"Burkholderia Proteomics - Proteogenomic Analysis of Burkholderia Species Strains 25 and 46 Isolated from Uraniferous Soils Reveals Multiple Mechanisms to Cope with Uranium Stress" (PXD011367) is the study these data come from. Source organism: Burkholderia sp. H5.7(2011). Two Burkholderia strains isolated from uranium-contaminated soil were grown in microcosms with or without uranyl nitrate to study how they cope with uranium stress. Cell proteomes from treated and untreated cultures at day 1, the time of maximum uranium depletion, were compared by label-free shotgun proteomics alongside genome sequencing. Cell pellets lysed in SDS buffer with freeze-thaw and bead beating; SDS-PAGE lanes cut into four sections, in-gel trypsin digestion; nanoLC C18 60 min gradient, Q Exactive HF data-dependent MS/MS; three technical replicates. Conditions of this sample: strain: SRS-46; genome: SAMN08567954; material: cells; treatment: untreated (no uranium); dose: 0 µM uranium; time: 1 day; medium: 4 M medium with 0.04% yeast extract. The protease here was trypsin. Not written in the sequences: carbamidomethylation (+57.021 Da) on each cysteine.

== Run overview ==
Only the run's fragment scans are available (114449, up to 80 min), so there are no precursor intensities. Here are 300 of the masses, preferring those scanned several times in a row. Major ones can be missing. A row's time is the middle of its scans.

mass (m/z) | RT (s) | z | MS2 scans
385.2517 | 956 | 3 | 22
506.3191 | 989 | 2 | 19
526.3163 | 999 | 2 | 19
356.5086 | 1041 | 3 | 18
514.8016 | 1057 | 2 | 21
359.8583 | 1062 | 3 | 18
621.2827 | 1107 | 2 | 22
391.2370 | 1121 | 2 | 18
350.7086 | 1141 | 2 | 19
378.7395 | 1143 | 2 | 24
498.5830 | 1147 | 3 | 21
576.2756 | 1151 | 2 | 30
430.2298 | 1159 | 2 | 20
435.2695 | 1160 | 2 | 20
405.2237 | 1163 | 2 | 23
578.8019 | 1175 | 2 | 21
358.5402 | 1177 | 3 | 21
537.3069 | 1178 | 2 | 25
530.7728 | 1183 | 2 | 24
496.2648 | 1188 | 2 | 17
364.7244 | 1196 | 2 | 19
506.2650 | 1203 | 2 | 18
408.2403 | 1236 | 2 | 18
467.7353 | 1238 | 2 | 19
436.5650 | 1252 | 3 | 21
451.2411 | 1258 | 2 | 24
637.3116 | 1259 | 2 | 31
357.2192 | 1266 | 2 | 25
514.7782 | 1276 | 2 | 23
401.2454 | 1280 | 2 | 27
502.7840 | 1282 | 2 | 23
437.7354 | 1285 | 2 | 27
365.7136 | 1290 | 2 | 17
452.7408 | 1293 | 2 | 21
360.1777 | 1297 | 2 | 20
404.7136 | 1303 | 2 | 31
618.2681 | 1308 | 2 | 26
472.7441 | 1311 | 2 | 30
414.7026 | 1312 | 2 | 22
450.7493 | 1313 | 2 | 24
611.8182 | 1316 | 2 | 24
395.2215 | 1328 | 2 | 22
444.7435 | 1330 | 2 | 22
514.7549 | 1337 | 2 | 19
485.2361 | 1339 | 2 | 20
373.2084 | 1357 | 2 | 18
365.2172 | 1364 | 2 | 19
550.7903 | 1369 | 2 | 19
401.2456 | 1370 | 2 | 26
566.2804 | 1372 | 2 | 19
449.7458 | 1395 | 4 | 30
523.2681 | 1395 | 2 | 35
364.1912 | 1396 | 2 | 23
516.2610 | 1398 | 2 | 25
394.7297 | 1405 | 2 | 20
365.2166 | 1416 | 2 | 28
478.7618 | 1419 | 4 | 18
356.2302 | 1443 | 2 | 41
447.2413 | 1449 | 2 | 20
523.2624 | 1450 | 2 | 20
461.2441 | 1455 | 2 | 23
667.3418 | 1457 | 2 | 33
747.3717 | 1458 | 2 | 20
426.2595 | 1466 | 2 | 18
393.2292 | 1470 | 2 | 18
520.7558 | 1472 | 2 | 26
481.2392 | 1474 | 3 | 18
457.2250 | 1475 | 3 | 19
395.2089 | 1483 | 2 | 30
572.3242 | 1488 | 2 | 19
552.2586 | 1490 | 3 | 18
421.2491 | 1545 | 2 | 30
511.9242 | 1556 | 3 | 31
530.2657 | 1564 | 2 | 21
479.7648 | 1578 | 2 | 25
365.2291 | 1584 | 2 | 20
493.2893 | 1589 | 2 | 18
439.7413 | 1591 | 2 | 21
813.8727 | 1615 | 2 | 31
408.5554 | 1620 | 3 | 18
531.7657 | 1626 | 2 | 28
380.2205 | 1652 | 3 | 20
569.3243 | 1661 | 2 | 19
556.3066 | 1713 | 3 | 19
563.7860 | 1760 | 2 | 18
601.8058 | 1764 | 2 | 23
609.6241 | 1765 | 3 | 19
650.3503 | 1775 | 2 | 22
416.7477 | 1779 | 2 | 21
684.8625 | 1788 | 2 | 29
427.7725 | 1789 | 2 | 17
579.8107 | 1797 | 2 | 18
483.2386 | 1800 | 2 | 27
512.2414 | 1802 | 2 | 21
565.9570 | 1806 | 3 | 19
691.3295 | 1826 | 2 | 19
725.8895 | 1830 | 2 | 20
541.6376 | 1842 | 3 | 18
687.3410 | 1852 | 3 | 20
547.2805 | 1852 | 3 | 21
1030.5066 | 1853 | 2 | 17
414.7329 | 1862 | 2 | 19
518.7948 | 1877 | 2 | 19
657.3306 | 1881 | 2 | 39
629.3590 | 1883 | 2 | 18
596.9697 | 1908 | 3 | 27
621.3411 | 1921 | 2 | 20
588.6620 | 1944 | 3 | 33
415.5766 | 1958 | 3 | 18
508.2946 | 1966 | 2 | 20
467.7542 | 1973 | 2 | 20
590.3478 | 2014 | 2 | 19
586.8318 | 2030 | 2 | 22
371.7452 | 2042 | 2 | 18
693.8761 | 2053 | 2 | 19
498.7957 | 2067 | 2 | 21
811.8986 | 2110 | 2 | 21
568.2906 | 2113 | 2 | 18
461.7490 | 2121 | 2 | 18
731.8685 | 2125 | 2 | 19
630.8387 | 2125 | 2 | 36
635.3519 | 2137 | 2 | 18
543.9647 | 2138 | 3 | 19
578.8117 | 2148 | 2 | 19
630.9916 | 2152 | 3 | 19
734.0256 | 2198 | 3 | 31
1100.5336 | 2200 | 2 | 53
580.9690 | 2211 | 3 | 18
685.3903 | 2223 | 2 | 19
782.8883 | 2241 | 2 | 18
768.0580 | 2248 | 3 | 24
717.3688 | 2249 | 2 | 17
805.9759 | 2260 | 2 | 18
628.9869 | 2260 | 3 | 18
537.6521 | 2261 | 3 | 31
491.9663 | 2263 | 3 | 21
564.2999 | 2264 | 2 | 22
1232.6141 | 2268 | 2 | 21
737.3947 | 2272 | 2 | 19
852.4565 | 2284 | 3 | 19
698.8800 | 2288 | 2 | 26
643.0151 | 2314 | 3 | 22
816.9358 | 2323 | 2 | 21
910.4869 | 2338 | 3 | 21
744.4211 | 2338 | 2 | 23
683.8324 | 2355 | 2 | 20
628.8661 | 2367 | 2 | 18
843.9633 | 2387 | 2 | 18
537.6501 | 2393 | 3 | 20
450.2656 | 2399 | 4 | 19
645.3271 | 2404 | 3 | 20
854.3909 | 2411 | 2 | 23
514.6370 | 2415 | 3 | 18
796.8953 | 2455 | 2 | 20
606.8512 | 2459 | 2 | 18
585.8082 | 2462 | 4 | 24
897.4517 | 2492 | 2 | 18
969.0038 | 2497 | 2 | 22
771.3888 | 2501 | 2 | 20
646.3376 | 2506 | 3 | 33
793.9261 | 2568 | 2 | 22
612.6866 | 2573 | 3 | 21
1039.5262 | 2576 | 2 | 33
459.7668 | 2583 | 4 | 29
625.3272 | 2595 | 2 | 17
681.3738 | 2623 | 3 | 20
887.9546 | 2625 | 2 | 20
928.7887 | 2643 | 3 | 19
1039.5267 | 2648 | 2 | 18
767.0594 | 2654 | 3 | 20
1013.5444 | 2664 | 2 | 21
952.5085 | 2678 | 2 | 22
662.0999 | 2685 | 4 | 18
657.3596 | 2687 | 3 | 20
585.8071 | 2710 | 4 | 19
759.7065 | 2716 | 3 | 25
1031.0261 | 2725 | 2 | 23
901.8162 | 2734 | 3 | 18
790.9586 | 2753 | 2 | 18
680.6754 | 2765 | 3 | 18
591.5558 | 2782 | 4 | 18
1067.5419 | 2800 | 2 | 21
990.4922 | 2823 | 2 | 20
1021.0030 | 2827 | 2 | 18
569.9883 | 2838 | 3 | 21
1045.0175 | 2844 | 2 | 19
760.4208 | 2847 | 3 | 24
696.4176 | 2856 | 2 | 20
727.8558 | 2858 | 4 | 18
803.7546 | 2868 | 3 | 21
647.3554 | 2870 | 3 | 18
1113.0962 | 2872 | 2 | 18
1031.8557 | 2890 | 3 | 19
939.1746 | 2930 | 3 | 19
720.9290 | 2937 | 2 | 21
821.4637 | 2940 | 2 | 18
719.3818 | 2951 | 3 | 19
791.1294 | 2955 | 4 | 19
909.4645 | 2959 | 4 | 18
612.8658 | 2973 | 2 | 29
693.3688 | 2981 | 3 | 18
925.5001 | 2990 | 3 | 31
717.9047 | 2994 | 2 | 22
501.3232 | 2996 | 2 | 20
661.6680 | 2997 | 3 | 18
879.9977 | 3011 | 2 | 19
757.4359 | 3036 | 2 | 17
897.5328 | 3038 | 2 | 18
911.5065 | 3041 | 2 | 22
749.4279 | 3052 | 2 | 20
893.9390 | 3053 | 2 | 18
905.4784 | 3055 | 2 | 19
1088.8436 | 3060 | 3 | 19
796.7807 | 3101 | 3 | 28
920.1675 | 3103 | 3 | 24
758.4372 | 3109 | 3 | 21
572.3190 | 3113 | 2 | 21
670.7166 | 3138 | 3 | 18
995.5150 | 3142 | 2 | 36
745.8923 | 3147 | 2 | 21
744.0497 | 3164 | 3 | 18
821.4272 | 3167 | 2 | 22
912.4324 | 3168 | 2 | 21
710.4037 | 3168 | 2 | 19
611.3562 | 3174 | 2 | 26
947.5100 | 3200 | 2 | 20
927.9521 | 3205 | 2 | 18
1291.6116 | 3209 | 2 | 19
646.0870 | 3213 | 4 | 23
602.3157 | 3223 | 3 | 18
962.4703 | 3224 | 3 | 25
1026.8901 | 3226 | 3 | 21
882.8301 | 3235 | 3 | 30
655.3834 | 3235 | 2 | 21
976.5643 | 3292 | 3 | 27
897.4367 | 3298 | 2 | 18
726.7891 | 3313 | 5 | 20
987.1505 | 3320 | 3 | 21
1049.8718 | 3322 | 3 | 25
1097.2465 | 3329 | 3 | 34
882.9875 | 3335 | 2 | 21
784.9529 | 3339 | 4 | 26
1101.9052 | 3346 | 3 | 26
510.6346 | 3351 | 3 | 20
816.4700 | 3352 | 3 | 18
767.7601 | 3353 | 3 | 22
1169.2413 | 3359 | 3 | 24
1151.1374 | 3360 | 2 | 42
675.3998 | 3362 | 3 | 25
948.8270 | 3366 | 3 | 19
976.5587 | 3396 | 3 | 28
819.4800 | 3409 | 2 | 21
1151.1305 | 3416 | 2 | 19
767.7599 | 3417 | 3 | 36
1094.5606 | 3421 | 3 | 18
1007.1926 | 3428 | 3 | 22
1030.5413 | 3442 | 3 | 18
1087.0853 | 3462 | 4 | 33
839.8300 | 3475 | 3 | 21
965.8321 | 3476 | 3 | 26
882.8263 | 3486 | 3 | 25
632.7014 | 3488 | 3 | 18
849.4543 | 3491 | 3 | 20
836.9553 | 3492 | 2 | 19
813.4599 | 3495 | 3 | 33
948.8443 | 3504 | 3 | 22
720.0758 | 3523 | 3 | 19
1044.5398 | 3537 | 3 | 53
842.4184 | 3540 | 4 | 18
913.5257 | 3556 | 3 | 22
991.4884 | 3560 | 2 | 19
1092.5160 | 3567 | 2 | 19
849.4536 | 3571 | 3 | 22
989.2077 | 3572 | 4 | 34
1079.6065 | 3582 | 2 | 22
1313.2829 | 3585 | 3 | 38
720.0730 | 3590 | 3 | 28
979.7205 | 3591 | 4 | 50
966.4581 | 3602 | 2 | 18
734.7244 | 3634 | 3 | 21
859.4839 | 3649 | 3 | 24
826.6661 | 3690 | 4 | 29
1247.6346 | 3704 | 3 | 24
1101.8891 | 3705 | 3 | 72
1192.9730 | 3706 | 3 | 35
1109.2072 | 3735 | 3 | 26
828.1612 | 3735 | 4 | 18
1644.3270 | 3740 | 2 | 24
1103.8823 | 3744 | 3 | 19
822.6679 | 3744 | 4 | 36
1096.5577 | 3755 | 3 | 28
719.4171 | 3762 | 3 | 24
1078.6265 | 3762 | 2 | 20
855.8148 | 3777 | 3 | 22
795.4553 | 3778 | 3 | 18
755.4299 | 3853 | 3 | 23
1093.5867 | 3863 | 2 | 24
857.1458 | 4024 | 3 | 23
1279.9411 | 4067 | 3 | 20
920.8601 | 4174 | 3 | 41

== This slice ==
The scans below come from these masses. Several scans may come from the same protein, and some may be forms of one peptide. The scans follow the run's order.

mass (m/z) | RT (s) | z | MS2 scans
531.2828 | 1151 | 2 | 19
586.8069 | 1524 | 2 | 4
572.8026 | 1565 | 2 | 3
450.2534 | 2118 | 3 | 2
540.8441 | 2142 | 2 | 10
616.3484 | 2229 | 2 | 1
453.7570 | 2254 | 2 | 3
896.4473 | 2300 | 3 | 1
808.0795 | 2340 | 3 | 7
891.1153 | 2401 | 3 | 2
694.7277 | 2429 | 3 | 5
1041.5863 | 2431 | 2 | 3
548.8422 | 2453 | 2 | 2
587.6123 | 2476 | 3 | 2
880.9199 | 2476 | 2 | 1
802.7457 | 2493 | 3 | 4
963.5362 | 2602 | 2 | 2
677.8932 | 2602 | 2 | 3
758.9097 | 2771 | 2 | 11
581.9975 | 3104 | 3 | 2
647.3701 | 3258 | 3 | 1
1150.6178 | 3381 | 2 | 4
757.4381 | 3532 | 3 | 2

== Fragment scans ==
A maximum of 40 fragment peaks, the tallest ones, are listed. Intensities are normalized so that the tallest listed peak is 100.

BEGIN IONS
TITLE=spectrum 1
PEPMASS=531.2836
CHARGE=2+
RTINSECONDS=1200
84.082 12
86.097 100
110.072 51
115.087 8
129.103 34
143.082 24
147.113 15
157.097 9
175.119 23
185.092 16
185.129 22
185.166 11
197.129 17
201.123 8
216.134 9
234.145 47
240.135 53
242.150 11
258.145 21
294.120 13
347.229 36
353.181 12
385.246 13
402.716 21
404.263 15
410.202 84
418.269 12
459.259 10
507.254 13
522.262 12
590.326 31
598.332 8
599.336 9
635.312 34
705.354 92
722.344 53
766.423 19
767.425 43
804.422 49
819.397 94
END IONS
Assignment: GSLVDADKTR (confident)
Ions assigned: L/I immonium at 86.097, y6 at 705.354, b3-H2O at 240.135, y7 at 804.422, y5 at 590.326, y1 at 175.119, b3 at 258.145, y7++ at 402.716, y3 at 404.263, y6++ at 353.181, K-NH3 immonium at 84.082, y8++ at 459.259
Probably co-isolated: AAVPSGASTGSR (2+, m/z 530.77): b2 at 143.082, b3 at 242.150, y5 at 507.254, y7 at 635.312, y8 at 722.344, y9 at 819.397

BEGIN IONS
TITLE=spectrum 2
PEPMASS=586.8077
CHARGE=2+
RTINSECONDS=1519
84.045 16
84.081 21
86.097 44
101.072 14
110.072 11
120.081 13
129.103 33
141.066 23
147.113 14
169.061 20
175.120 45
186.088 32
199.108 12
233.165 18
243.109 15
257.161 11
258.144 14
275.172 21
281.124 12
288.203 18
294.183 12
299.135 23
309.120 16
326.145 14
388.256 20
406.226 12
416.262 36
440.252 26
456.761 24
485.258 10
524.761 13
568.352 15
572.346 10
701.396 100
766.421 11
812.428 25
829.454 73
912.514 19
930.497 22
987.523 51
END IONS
Assignment: ANGTQDGIQIR (confident)
Ions assigned: y6 at 701.396, y7 at 829.454, y9 at 987.523, y1 at 175.120, L/I immonium at 86.097, y3 at 416.262, b2 at 186.088, y7-NH3 at 812.428, y8 at 930.497, b2-NH3 at 169.061, y2 at 288.203, Q-NH3 immonium at 84.045, b3 at 243.109, Q immonium at 101.072, b4-H2O at 326.145, y7-H2O++ at 406.226, y9-H2O++ at 485.258

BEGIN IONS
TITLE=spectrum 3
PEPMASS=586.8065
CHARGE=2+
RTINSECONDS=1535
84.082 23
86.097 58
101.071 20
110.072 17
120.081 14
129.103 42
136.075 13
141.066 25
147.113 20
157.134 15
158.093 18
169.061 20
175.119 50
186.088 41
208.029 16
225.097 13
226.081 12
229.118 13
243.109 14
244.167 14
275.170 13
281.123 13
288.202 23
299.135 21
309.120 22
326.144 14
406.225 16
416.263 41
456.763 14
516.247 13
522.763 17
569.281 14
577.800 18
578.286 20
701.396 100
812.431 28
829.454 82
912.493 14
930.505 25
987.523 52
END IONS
Same precursor as scan 2 and at about the same time. Recurring here: that scan's b3, y1, y2, y3, y6, y7, y8 and y9.
Assignment: ANGTQDGIQIR (confident)
Ions assigned: y6 at 701.396, y7 at 829.454, L/I immonium at 86.097, y9 at 987.523, y1 at 175.119, y3 at 416.263, b2 at 186.088, y7-NH3 at 812.431, y8 at 930.505, y2 at 288.202, b2-NH3 at 169.061, prec-NH3++ at 578.286, Q immonium at 101.071, a2 at 158.093, prec-H2O++ at 577.800, y7-H2O++ at 406.225, b4-H2O at 326.144, b3 at 243.109, y8-H2O at 912.493, b3-H2O at 225.097, b3-NH3 at 226.081

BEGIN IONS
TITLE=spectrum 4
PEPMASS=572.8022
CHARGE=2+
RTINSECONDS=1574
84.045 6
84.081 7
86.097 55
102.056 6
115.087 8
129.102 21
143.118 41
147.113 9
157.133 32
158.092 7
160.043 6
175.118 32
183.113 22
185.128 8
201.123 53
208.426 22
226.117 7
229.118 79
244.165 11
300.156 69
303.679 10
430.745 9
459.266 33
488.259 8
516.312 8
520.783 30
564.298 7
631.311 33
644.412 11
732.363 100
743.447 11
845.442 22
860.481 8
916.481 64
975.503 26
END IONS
Assignment: VEAITGDNAVR (confident)
Ions assigned: y7 at 732.363, b2 at 229.118, b3 at 300.156, y9 at 916.481, L/I immonium at 86.097, a2 at 201.123, y4 at 459.266, y6 at 631.311, internal AI-CO at 157.133, y1 at 175.118, y8 at 845.442, internal AI at 185.128, y1-NH3 at 158.092, prec-NH3++ at 564.298, E immonium at 102.056, E-H2O immonium at 84.045

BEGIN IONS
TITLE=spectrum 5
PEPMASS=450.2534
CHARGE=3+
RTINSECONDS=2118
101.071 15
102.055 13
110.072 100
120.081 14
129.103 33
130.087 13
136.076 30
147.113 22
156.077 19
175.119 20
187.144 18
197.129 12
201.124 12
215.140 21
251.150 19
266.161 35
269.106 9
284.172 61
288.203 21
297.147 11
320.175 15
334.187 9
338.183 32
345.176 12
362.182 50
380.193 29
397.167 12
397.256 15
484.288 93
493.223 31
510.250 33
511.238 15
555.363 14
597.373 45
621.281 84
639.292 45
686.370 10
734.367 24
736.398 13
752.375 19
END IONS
Assignment: ELHMQLLSLHK (confident)
Ions assigned: H immonium at 110.072, y4 at 484.288, b5-H2O at 621.281, y2 at 284.172, b3-H2O at 362.182, b5 at 639.292, y5 at 597.373, y2-H2O at 266.161, y1-H2O at 129.103, internal LHMQ at 510.250, internal SLH at 338.183, b4-H2O at 493.223, b3 at 380.193, b6-H2O at 734.367, y1 at 147.113, a2 at 215.140, b6 at 752.375, internal LH at 251.150, internal SLH-H2O at 320.175, b4 at 511.238, Q immonium at 101.071, y3 at 397.256, y1-NH3 at 130.087, a1 at 102.055, internal LS at 201.124, internal HMQ at 397.167, internal HM at 269.106

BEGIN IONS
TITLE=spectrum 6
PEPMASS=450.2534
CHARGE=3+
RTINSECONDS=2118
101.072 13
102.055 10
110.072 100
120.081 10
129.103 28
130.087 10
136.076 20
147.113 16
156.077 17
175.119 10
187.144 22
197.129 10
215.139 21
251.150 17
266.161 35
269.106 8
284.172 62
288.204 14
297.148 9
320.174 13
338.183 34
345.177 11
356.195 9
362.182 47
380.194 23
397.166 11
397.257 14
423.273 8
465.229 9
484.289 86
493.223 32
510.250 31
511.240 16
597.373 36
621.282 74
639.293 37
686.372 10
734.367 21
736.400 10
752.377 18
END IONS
Same precursor as scan 5 and at about the same time. Recurring here: scan 5's b3, b5, b6, y1, y2, y3, y4 and y5.
Assignment: ELHMQLLSLHK (confident)
Ions assigned: H immonium at 110.072, y4 at 484.289, b5-H2O at 621.282, y2 at 284.172, b3-H2O at 362.182, b5 at 639.293, y5 at 597.373, y2-H2O at 266.161, internal SLH at 338.183, b4-H2O at 493.223, internal LHMQ at 510.250, y1-H2O at 129.103, b3 at 380.194, a2 at 215.139, b6-H2O at 734.367, b6 at 752.377, internal LH at 251.150, y1 at 147.113, y3 at 397.257, internal SLH-H2O at 320.174, Q immonium at 101.072, internal HMQ at 397.166, a1 at 102.055, y1-NH3 at 130.087, internal HM at 269.106

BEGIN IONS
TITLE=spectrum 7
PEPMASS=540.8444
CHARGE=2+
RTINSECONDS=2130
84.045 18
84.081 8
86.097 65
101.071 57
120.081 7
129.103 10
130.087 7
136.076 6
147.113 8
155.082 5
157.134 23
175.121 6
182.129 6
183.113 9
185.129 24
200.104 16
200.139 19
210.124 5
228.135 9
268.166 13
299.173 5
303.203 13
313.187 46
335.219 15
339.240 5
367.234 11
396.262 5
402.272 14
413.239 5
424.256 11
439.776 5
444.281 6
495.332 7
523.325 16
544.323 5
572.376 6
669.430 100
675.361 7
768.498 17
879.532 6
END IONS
Assignment: LAQVPGIVGVK (confident)
Ions assigned: y7 at 669.430, L/I immonium at 86.097, Q immonium at 101.071, b3 at 313.187, b2 at 185.129, a2 at 157.134, internal QV-CO at 200.139, Q-NH3 immonium at 84.045, y8 at 768.498, internal AQ at 200.104, internal PGIVGV at 523.325, y7++ at 335.219, y4 at 402.272, y3 at 303.203, internal PGI at 268.166, internal PGIVG at 424.256, internal VPGI at 367.234, y1-H2O at 129.103, internal QV at 228.135, K-NH3 immonium at 84.081, y1 at 147.113, y1-NH3 at 130.087, y9-NH3 at 879.532, y6 at 572.376, internal PG at 155.082, internal AQV at 299.173

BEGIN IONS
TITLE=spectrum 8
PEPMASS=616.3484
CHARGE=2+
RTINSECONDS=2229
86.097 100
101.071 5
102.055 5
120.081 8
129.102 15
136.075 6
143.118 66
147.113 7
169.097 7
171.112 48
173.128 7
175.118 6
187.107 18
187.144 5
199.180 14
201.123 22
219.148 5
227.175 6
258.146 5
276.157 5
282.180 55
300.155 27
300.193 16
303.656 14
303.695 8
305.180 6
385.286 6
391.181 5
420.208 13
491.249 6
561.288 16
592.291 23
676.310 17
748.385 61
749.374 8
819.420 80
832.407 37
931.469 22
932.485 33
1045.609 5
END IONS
Assignment: VSLIAGVTADASK (confident)
Ions assigned: L/I immonium at 86.097, y9 at 819.420, y8 at 748.385, b3-H2O at 282.180, y6 at 592.291, internal SL at 201.123, b2 at 187.107, b3 at 300.193, y1-H2O at 129.102, internal LI-CO at 199.180, y4 at 420.208, y1 at 147.113, b2-H2O at 169.097, internal SL-CO at 173.128, y3 at 305.180, internal LI at 227.175, y5 at 491.249, internal GVT at 258.146, y11 at 1045.609
Probably co-isolated: GLEVGVDGLDEK (2+, m/z 615.81): b2 at 171.112, y2 at 276.157, b3 at 300.155, y3 at 391.181, y5 at 561.288, y6 at 676.310, y8 at 832.407, y9 at 931.469

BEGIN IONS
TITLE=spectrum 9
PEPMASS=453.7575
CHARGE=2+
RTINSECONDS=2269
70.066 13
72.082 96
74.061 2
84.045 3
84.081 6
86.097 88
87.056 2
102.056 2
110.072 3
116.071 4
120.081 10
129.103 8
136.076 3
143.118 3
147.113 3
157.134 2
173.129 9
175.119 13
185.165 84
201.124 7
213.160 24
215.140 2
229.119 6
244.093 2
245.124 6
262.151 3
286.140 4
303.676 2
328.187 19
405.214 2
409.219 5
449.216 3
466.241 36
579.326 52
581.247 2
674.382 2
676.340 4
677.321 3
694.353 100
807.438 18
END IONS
Assignment: VLDLGFSR (confident)
Ions assigned: y6 at 694.353, V immonium at 72.082, L/I immonium at 86.097, a2 at 185.165, y5 at 579.326, y4 at 466.241, b2 at 213.160, b3 at 328.187, y7 at 807.438, y1 at 175.119, F immonium at 120.081, internal LD-CO at 201.124, internal LD at 229.119, y2-NH3 at 245.124, y3 at 409.219, internal DLG at 286.140, y6-H2O at 676.340, y6-NH3 at 677.321, y4-NH3 at 449.216, y2 at 262.151, internal LGFS at 405.214

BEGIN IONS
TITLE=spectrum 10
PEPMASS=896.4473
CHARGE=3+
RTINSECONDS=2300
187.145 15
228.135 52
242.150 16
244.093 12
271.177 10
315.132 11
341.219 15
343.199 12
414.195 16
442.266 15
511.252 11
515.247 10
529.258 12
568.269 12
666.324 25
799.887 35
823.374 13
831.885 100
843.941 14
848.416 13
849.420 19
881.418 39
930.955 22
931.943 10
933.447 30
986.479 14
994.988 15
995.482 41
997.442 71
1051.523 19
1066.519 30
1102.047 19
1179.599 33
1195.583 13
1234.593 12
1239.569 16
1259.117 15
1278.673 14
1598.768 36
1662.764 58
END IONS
Assignment: AVGADATLQVVPYYNKPTQEGM[Oxidation]YR (fairly confident)
Ions assigned: y13++ at 831.885, y8 at 997.442, y13 at 1662.764, b3 at 228.135, y14++ at 881.418, y13-CH4SO at 1598.768, y13-CH4SO++ at 799.887, y8-CH4SO at 933.447, internal PYYNK at 666.324, y15++ at 930.955, y14-CH4SO++ at 849.420, y17++ at 1051.523, b21++ at 1102.047, b5 at 414.195, internal LQ at 242.150, y10 at 1239.569, internal TLQV at 442.266, y22++ at 1259.117, internal LQV at 341.219, y16++ at 994.988, y16-NH3++ at 986.479, y13-NH3++ at 823.374, internal TLQ at 343.199, internal GAD at 244.093, b7-H2O at 568.269, internal QEG at 315.132

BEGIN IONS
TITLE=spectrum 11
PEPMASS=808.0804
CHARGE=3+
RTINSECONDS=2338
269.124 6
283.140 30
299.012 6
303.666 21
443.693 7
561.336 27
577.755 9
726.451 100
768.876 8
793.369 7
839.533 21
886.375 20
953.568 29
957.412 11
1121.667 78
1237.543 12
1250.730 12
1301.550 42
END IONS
Assignment: GGGRPDM[Oxidation]AQAGGTEPANLPAALAGVK (fairly confident)
Ions assigned: y8 at 726.451, y12 at 1121.667, b14 at 1301.550, internal PAN at 283.140, y10 at 953.568, y12++ at 561.336, y9 at 839.533, b9 at 886.375, b10 at 957.412, b13-H2O++ at 577.755, b9++ at 443.693

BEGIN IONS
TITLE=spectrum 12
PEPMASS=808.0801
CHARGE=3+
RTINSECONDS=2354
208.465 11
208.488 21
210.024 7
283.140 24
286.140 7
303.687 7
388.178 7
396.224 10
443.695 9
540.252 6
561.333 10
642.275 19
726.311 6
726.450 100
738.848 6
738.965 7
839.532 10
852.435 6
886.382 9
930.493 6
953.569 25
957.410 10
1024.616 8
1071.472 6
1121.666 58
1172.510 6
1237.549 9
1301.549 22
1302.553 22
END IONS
Same precursor as scan 11 and at about the same time. Recurring here: scan 11's b9++, b10, b14, y8, y9, y10, y12 and y12++.
Assignment: GGGRPDM[Oxidation]AQAGGTEPANLPAALAGVK (fairly confident)
Ions assigned: y8 at 726.450, y12 at 1121.666, y10 at 953.569, internal PAN at 283.140, b14 isotope at 1302.553, b14 at 1301.549, b14-H2O++ at 642.275, y12++ at 561.333, y9 at 839.532, b10 at 957.410, internal PANL at 396.224, b9++ at 443.695, b9 at 886.382, b14-CH4SO at 1237.549, y11 at 1024.616, b16-H2O++ at 726.311, b13 at 1172.510, b12 at 1071.472, b6 at 540.252

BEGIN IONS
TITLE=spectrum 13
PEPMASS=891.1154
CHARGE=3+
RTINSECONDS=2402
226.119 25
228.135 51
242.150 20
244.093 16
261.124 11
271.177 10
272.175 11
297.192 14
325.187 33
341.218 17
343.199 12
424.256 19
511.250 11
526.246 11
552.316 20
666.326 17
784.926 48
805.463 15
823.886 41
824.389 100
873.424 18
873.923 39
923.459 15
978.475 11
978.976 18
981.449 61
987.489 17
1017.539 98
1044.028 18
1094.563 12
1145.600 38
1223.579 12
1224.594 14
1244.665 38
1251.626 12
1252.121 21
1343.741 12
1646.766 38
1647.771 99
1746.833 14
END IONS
Relative to scan 10, the neutral mass is about 16.00 Da lighter. Shared peaks include scan 10's b3. Moved by the same mass, divided by the ion's charge: scan 10's y8 to 981.449, y10 to 1223.579, y13 to 1646.766, y13++ to 823.886, y14++ to 873.424.
Assignment: AVGADATLQVVPYYNKPTQEGMYR (fairly confident)
Ions assigned: y8 at 981.449, b3 at 228.135, y13++ at 823.886, y13 at 1646.766, internal TLQ-H2O at 325.187, internal QVVP at 424.256, y16-NH3++ isotope at 978.976, y14++ at 873.424, internal PYYNK at 666.326, internal LQV at 341.218, internal GAD at 244.093, y10 at 1223.579, internal TLQ at 343.199, y16-NH3++ at 978.475, y4 at 526.246

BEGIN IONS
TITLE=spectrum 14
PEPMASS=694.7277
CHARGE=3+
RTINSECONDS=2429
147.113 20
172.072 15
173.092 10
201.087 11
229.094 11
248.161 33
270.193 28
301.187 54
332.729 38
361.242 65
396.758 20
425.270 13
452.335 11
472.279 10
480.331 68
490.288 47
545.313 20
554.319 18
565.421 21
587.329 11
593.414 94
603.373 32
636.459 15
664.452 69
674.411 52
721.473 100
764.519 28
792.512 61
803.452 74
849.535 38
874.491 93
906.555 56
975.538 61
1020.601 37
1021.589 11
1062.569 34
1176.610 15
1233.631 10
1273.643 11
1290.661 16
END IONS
Assignment: RIPIIAGAGGNSTAEAIELTK (confident)
Ions assigned: b7 at 721.473, b5 at 593.414, y8 at 874.491, y7 at 803.452, b6 at 664.452, b4 at 480.331, y3 at 361.242, b8 at 792.512, y9 at 975.538, b10 at 906.555, y6 at 674.411, y4 at 490.288, b9 at 849.535, b6++ at 332.729, b11 at 1020.601, y10 at 1062.569, y2 at 248.161, y5 at 603.373, b2 at 270.193, a8 at 764.519, a5 at 565.421, y1 at 147.113, b12-H2O++ at 545.313, b8++ at 396.758, b12++ at 554.319, y13 at 1290.661, internal GN at 172.072, y11 at 1176.610, a6 at 636.459, b9++ at 425.270, internal GGN at 229.094, internal AE at 201.087, a4 at 452.335, y12 at 1233.631, internal TA at 173.092, y4-H2O at 472.279

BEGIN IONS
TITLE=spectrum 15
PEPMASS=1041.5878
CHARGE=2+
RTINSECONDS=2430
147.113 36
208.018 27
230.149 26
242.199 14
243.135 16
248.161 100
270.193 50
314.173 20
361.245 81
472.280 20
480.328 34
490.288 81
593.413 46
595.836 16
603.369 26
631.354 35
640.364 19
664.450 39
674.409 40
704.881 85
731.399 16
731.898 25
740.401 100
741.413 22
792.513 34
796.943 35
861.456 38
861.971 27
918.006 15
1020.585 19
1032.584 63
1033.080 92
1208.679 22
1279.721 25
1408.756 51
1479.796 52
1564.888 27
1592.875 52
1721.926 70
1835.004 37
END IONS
The same neutral mass as scan 14, in a different charge state and at about the same time. Shared peaks include scan 14's b6, b8, y1, y2, y3, y4, y5 and y6.
Assignment: RIPIIAGAGGNSTAEAIELTK (confident)
Ions assigned: b16++ at 740.401, y2 at 248.161, prec-NH3++ at 1033.080, b15++ at 704.881, y4 at 490.288, y3 at 361.245, b18 at 1721.926, prec-H2O++ at 1032.584, b16 at 1479.796, b17 at 1592.875, b15 at 1408.756, b2 at 270.193, b5 at 593.413, y6 at 674.409, b6 at 664.450, b18++ at 861.456, b19 at 1835.004, y1 at 147.113, b17++ at 796.943, b14-H2O++ at 631.354, b4 at 480.328, b8 at 792.513, a17 at 1564.888, y5 at 603.369, y2-H2O at 230.149, b14 at 1279.721, b16-H2O++ isotope at 731.898, b13 at 1208.679, y4-H2O at 472.280, internal EAI at 314.173, b14++ at 640.364, b13-H2O++ at 595.836, internal IE at 243.135, b16-H2O++ at 731.399, b19++ at 918.006, a2 at 242.199

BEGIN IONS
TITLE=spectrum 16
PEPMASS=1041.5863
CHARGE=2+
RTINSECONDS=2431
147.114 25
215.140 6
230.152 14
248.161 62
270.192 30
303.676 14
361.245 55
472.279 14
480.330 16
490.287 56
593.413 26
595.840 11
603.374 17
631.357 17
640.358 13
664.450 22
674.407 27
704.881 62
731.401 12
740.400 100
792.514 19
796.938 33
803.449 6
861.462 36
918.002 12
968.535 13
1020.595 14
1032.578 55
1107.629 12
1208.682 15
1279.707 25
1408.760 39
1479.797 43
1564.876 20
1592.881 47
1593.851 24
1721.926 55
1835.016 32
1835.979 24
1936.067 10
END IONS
Same precursor as scan 15 and at about the same time. Shared peaks include that scan's b19, b19++, y1, y2, y3, y4, y5 and y6.
Assignment: RIPIIAGAGGNSTAEAIELTK (confident)
Ions assigned: b16++ at 740.400, y2 at 248.161, b15++ at 704.881, y4 at 490.287, b18 at 1721.926, y3 at 361.245, prec-H2O++ at 1032.578, b17 at 1592.881, b16 at 1479.797, b15 at 1408.760, b18++ at 861.462, b17++ at 796.938, b19 at 1835.016, b2 at 270.192, y6 at 674.407, b5 at 593.413, y1 at 147.114, b14 at 1279.707, b6 at 664.450, a17 at 1564.876, b8 at 792.514, b14-H2O++ at 631.357, y5 at 603.374, b4 at 480.330, b13 at 1208.682, b11 at 1020.595, y2-H2O at 230.152, y4-H2O at 472.279, b14++ at 640.358, b20++ at 968.535, b16-H2O++ at 731.401, b19++ at 918.002, b12 at 1107.629, b13-H2O++ at 595.840, b20 at 1936.067, y7 at 803.449, internal LT at 215.140

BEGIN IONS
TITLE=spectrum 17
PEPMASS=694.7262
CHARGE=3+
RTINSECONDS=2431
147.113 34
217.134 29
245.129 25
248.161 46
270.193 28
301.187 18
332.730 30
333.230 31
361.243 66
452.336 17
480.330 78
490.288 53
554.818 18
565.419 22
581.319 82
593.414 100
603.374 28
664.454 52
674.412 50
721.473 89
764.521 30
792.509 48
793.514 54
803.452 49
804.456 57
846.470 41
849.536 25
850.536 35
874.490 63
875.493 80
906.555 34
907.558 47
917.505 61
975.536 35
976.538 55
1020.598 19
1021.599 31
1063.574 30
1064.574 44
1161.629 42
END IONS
The same neutral mass as scan 16, in a different charge state and at about the same time. Recurring here: that scan's b11, y1, y2, y3, y4, y5, y6 and y7.
Assignment: RIPIIAGAGGNSTAEAIELTK (confident)
Ions assigned: b5 at 593.414, b7 at 721.473, b4 at 480.330, y3 at 361.243, y8 at 874.490, y4 at 490.288, b6 at 664.454, y6 at 674.412, y7 at 803.452, b8 at 792.509, y2 at 248.161, y9 at 975.536, b10 at 906.555, y1 at 147.113, b6++ at 332.730, y5 at 603.374, b2 at 270.193, b9 at 849.536, a5 at 565.419, b11 at 1020.598, a4 at 452.336

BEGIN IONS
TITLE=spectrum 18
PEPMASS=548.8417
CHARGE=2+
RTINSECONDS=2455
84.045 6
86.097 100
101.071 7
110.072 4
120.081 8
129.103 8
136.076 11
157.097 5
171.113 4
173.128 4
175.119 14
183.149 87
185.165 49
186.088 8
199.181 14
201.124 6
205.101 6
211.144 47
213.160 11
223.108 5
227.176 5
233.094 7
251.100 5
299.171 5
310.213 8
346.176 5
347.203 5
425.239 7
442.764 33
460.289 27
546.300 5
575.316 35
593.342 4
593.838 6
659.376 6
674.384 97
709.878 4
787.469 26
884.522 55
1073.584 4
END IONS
Assignment: VIPIVDITAR (confident)
Ions assigned: L/I immonium at 86.097, y6 at 674.384, internal IP-CO at 183.149, y8 at 884.522, a2 at 185.165, internal IP at 211.144, y5 at 575.316, y8++ at 442.764, y4 at 460.289, y7 at 787.469, y1 at 175.119, b2 at 213.160, b3 at 310.213, internal PIVD at 425.239, y3 at 347.203

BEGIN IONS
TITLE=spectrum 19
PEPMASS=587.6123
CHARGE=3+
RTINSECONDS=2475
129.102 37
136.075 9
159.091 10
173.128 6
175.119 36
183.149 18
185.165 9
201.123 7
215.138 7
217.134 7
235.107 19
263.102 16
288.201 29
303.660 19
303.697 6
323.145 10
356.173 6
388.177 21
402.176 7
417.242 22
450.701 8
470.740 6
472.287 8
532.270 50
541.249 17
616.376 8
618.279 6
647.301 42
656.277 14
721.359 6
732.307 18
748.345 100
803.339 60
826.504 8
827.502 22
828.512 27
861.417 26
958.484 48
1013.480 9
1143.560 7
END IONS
Assignment: FDFAHNAPLTDDEIR (confident)
Ions assigned: y6 at 748.345, b7 at 803.339, y4 at 532.270, y8 at 958.484, y5 at 647.301, y1 at 175.119, y2 at 288.201, y7 at 861.417, y3 at 417.242, a2 at 235.107, b6 at 732.307, b2 at 263.102, internal AHN at 323.145, b9 at 1013.480, b8++ at 450.701, y10 at 1143.560, internal LT at 215.138, b7++ at 402.176, y8-H2O++ at 470.740, internal FAH at 356.173

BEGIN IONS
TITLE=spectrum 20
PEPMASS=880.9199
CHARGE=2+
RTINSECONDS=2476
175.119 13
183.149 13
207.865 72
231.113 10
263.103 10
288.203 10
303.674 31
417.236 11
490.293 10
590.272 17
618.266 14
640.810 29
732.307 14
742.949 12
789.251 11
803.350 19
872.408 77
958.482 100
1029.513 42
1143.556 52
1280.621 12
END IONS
The same neutral mass as scan 19, in a different charge state and at about the same time. The peaks in common include that scan's b2, b6, b7, y1, y2, y8 and y10.
Assignment: FDFAHNAPLTDDEIR (confident)
Ions assigned: y8 at 958.482, prec-NH3++ at 872.408, y10 at 1143.556, y9 at 1029.513, y11++ at 640.810, b7 at 803.350, a5 at 590.272, b6 at 732.307, b5 at 618.266, y1 at 175.119, y11 at 1280.621, y2 at 288.203, b2 at 263.103

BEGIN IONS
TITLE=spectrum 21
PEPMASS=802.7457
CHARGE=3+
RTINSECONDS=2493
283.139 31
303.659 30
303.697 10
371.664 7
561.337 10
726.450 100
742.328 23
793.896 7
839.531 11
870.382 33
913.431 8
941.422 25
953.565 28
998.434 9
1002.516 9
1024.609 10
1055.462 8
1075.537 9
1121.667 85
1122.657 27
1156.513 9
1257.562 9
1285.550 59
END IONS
Relative to scan 12, this peptide measures about 16.00 Da lighter. Recurring here: that scan's y8, y9, y10, y11, y12 and y12++. Shifted by that mass: that scan's b9 to 870.382, b10 to 941.422, b12 to 1055.462, b13 to 1156.513, b14 to 1285.550.
Assignment: GGGRPDMAQAGGTEPANLPAALAGVK (fairly confident)
Ions assigned: y8 at 726.450, y12 at 1121.667, b14 at 1285.550, b9 at 870.382, internal PAN at 283.139, y10 at 953.565, b10 at 941.422, b8 at 742.328, y9 at 839.531, y11 at 1024.609, y12++ at 561.337, b13 at 1156.513, b11 at 998.434, a14 at 1257.562, b12 at 1055.462, a10 at 913.431, b8++ at 371.664

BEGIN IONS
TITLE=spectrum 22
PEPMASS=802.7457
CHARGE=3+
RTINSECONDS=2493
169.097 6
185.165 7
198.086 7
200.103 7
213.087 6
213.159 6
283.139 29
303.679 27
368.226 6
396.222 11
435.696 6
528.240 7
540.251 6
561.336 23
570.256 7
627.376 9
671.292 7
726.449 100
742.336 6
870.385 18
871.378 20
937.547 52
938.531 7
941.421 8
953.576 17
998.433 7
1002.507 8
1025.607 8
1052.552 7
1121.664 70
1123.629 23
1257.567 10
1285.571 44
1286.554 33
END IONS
The same precursor as scan 21 and at about the same time. Shared peaks include that scan's b8, b9, b10, y8, y10, y12 and y12++.
Assignment: GGGRPDMAQAGGTEPANLPAALAGVK (fairly confident)
Ions assigned: y8 at 726.449, y12 at 1121.664, internal PAN at 283.139, y12++ at 561.336, b9 at 870.385, y10 at 953.576, internal PANL at 396.222, b10 at 941.421, internal AQ at 200.103, b12++ at 528.240, b7 at 671.292, internal PD at 213.087, b9++ at 435.696, b8 at 742.336, b6 at 540.251, internal PA at 169.097

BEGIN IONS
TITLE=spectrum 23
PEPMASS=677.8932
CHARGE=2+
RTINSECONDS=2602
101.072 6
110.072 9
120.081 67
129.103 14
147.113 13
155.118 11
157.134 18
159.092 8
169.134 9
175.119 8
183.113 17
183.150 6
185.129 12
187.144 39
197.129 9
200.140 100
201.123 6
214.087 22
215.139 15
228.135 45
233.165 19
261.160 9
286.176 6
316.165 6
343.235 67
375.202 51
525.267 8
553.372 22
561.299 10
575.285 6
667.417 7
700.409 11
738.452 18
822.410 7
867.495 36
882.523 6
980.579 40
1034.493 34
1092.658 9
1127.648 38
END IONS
Assignment: NLFIEANPIPVK (confident)
Ions assigned: a2 at 200.140, y3 at 343.235, F immonium at 120.081, b3 at 375.202, b2 at 228.135, y9 at 980.579, y10 at 1127.648, y8 at 867.495, y5 at 553.372, internal LF-CO at 233.165, y7 at 738.452, y1-H2O at 129.103, y1 at 147.113, internal PV-CO at 169.134, internal LF at 261.160, internal PV at 197.129, y6 at 667.417

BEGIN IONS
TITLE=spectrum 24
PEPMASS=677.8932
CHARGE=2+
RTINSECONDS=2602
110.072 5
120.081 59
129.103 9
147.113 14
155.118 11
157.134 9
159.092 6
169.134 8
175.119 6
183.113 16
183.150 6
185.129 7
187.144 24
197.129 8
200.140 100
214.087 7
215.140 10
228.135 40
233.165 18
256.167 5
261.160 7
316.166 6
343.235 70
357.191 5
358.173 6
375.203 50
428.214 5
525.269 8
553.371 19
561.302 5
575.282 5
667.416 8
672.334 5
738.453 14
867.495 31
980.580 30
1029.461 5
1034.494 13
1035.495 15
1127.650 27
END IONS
Same precursor as scan 23 and at about the same time. Shared peaks include scan 23's y1, y3, y5, y6, y7, y8, y9 and y10.
Assignment: NLFIEANPIPVK (confident)
Ions assigned: a2 at 200.140, y3 at 343.235, F immonium at 120.081, b3 at 375.203, b2 at 228.135, y8 at 867.495, y9 at 980.580, y10 at 1127.650, y5 at 553.371, internal LF-CO at 233.165, y1 at 147.113, y7 at 738.453, y1-H2O at 129.103, internal PV at 197.129, y6 at 667.416, internal PV-CO at 169.134, internal LF at 261.160, b3-NH3 at 358.173, internal IEAN at 428.214, b3-H2O at 357.191

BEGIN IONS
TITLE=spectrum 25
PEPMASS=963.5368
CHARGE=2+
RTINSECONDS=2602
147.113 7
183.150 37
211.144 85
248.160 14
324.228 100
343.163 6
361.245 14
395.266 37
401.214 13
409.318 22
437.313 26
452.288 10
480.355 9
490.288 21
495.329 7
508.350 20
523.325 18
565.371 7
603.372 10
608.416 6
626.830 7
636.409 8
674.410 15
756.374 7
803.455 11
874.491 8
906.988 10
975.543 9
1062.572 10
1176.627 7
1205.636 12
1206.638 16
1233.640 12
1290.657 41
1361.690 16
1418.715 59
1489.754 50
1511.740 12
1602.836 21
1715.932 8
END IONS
Against scan 17, the neutral mass is about 156.10 Da lighter. Shared peaks include scan 17's y2, y3, y4, y5, y6, y7, y8 and y9. Shifted by that mass: that scan's b4 to 324.228 (b3 here), b5 to 437.313 (b4 here), b6 to 508.350 (b5 here), b7 to 565.371 (b6 here), b8 to 636.409 (b7 here).
Assignment: IPIIAGAGGNSTAEAIELTK (confident)
Ions assigned: b3 at 324.228, b2 at 211.144, y15 at 1418.715, y16 at 1489.754, y13 at 1290.657, internal PIIA at 395.266, a2 at 183.150, b4 at 437.313, a4 at 409.318, y17 at 1602.836, y4 at 490.288, b5 at 508.350, internal PIIAGA at 523.325, y14 at 1361.690, y6 at 674.410, y3 at 361.245, y2 at 248.160, y12 at 1233.640, y7 at 803.455, y19++ at 906.988, y10 at 1062.572, y5 at 603.372, internal PIIAG at 452.288, y9 at 975.543, a5 at 480.355, b7 at 636.409, y8 at 874.491, y18 at 1715.932, b6 at 565.371, y1 at 147.113, a7 at 608.416

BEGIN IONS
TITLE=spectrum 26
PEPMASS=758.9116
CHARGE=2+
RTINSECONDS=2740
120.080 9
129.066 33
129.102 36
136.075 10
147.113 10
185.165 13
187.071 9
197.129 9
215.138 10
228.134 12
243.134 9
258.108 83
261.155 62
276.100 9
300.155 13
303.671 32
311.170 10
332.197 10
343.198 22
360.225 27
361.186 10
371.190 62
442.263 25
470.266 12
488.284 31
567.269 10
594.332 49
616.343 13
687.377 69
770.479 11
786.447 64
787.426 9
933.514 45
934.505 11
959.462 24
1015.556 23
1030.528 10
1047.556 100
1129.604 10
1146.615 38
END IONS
Assignment: AGELVNFVAQQVGGK (confident)
Ions assigned: y10 at 1047.556, b3 at 258.108, y7 at 687.377, y8 at 786.447, y3 at 261.155, b4 at 371.190, y9 at 933.514, y11 at 1146.615, y1-H2O at 129.102, b2 at 129.066, y5 at 488.284, y4 at 360.225, a5 at 442.263, y4-NH3 at 343.198, internal GEL at 300.155, y6 at 616.343, b5 at 470.266, internal QV at 228.134, internal VNF at 361.186, y1 at 147.113, y10-NH3 at 1030.528, y11-NH3 at 1129.604, internal EL-CO at 215.138, internal EL at 243.134, internal GE at 187.071, F immonium at 120.080

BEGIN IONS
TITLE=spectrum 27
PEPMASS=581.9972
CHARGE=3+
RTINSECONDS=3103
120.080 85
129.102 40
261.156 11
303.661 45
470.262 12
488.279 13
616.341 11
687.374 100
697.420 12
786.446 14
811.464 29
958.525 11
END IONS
Compared with scan 26, the neutral mass is about 227.16 Da heavier. Shared peaks include that scan's y3, y5, y6, y7 and y8. Shifted by that mass: that scan's b5 to 697.420 (b7 here).
Assignment: VKAGELVNFVAQQVGGK (fairly confident)
Ions assigned: y7 at 687.374, F immonium at 120.080, y1-H2O at 129.102, b8 at 811.464, y8 at 786.446, y5 at 488.279, b7 at 697.420, b9 at 958.525, y6 at 616.341, y3 at 261.156

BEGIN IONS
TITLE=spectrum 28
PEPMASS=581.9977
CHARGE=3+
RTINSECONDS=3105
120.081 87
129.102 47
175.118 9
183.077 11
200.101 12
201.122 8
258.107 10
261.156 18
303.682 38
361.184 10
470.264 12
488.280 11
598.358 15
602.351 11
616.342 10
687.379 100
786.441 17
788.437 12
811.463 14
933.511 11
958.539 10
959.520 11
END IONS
Same precursor as scan 27 and at about the same time. Shared peaks include scan 27's b8, b9, y3, y5, y6, y7 and y8.
Assignment: VKAGELVNFVAQQVGGK (fairly confident)
Ions assigned: y7 at 687.379, F immonium at 120.081, y1-H2O at 129.102, y3 at 261.156, y8 at 786.441, b6 at 598.358, b8 at 811.463, internal AQ at 200.101, y9 at 933.511, y5 at 488.280, b9 at 958.539, internal AGE at 258.107, y6 at 616.342

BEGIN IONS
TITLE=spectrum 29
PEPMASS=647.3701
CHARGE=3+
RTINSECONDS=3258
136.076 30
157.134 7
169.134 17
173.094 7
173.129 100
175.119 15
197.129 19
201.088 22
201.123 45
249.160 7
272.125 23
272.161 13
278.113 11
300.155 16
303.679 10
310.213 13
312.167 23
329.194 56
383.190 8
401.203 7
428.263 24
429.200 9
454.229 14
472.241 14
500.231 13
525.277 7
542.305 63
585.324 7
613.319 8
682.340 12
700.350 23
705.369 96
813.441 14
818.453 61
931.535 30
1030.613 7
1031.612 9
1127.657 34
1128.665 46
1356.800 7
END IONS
Assignment: SIAEAIDLPVILYNVPGR (confident)
Ions assigned: a2 at 173.129, y6 at 705.369, y5 at 542.305, y7 at 818.453, y3 at 329.194, y10 isotope at 1128.665, b2 at 201.123, y10 at 1127.657, Y immonium at 136.076, y8 at 931.535, y4 at 428.263, internal AEA at 272.125, b7 at 700.350, y3-NH3 at 312.167, internal AE at 201.088, internal PV at 197.129, internal PV-CO at 169.134, internal AID at 300.155, y1 at 175.119, b5-H2O at 454.229, b8 at 813.441, b5 at 472.241, b3 at 272.161, internal LPV at 310.213, b7-H2O at 682.340, internal YN at 278.113, internal EAID at 429.200, y9 isotope at 1031.612, b4-H2O at 383.190, y9 at 1030.613, b4 at 401.203, internal AE-CO at 173.094, y5-NH3 at 525.277, b6 at 585.324

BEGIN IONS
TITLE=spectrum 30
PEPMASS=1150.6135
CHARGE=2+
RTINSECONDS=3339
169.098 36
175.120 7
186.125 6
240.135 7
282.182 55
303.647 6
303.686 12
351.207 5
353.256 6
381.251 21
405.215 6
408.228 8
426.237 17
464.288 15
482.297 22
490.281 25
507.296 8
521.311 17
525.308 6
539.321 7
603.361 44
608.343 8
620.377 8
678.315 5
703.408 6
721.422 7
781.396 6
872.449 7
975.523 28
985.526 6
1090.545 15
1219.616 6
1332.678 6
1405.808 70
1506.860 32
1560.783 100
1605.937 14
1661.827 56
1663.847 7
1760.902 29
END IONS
Assignment: GSIPAIVTPMLEDGSLDLPAFR isolated at M+1 (confident)
Ions assigned: y14 at 1560.783, y15 at 1661.827, internal IPA at 282.182, y5 at 603.361, internal PA at 169.098, y16 at 1760.902, y9 at 975.523, y4 at 490.281, internal PAIVT at 482.297, internal PAIV at 381.251, b6-H2O at 521.311, b5 at 426.237, y10 at 1090.545, b7-H2O at 620.377, b5-H2O at 408.228, b6 at 539.321, b3-H2O at 240.135, y16-NH3++ at 872.449, y1 at 175.120, b8-H2O at 721.422, y11 at 1219.616, y12 at 1332.678

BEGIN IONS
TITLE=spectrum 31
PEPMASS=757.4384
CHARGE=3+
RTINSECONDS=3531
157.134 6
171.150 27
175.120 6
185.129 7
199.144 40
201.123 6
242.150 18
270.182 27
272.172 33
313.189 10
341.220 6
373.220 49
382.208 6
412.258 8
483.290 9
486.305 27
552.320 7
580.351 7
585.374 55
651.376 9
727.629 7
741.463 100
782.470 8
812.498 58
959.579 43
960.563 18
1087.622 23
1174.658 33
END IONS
Assignment: VVAAAASVLSNLSQFAGVVLTPR (confident)
Ions assigned: y7 at 741.463, y8 at 812.498, y5 at 585.374, y3 at 373.220, y9 at 959.579, b2 at 199.144, y11 at 1174.658, y2 at 272.172, y4 at 486.305, b3 at 270.182, a2 at 171.150, y10 at 1087.622, internal VAA at 242.150, internal VAAA at 313.189, b8-H2O at 651.376, b6 at 483.290, b5 at 412.258, b9 at 782.470, b7-H2O at 552.320, internal LS at 201.123, b4 at 341.220, y1 at 175.120

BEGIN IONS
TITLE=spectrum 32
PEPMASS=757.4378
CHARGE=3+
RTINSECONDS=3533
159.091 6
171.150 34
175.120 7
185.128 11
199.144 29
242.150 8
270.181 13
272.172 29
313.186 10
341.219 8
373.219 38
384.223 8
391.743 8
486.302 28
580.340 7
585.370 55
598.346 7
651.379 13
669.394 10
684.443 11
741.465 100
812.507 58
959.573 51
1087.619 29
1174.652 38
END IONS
The same precursor as scan 31 and at about the same time. Recurring here: scan 31's y3, y4, y5, y7, y8, y9, y10 and y11.
Assignment: VVAAAASVLSNLSQFAGVVLTPR (confident)
Ions assigned: y7 at 741.465, y8 at 812.507, y5 at 585.370, y9 at 959.573, y3 at 373.219, y11 at 1174.652, a2 at 171.150, y2 at 272.172, y10 at 1087.619, b2 at 199.144, y4 at 486.302, b8-H2O at 651.379, b3 at 270.181, y6 at 684.443, b8 at 669.394, internal VAAA at 313.186, internal VAA at 242.150, b4 at 341.219, y1 at 175.120

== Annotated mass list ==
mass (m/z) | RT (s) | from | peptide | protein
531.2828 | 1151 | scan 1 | GSLVDADKTR | alaS
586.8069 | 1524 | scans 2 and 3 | ANGTQDGIQIR | dapA
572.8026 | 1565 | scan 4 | VEAITGDNAVR | alaS
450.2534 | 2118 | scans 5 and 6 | ELHMQLLSLHK | a variant or close relative of dapA
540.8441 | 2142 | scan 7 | LAQVPGIVGVK | dapA
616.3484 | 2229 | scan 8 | VSLIAGVTADASK | alaS
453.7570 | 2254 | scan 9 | VLDLGFSR | alaS
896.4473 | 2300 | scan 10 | AVGADATLQVVPYYNKPTQEGM[Oxidation]YR | dapA
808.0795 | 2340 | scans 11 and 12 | GGGRPDM[Oxidation]AQAGGTEPANLPAALAGVK | alaS
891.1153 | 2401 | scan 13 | AVGADATLQVVPYYNKPTQEGMYR | dapA
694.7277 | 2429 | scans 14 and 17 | RIPIIAGAGGNSTAEAIELTK | dapA
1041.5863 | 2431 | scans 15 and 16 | RIPIIAGAGGNSTAEAIELTK | dapA
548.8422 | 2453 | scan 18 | VIPIVDITAR | hrcA
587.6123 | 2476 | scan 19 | FDFAHNAPLTDDEIR | alaS
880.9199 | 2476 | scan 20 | FDFAHNAPLTDDEIR | alaS
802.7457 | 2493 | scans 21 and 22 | GGGRPDMAQAGGTEPANLPAALAGVK | alaS
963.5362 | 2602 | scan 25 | IPIIAGAGGNSTAEAIELTK | dapA
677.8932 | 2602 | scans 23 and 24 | NLFIEANPIPVK | dapA
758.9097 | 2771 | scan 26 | AGELVNFVAQQVGGK | alaS
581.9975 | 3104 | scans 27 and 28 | VKAGELVNFVAQQVGGK | alaS
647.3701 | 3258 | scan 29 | SIAEAIDLPVILYNVPGR | dapA
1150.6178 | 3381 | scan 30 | GSIPAIVTPMLEDGSLDLPAFR isolated at M+1 | dapA
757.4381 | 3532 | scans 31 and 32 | VVAAAASVLSNLSQFAGVVLTPR | hrcA

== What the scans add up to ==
- Scans 1, 4, 8, 9, 11, 12, 19, 20, 21, 22, 26, 27 and 28: 8 peptides of Alanine--tRNA ligase (alaS, A0A102KBI7, Burkholderia ubonensis). These scans cover residues 586-610, 655-662, 694-704, 811-823 and 825-867 of its 874 residues.
- Scans 2, 3, 5, 6, 7, 10, 13, 14, 15, 16, 17, 23, 24, 25, 29 and 30: 9 peptides of 4-hydroxy-tetrahydrodipicolinate synthase (dapA, A0A119UPL4, Burkholderia ubonensis) or of its close relatives.
- Scans 18, 31 and 32: 2 peptides of Heat-inducible transcription repressor HrcA (hrcA, A0A0J5XDH9, Burkholderia cepacia). These scans cover residues 107-129 and 322-331 of its 340 residues.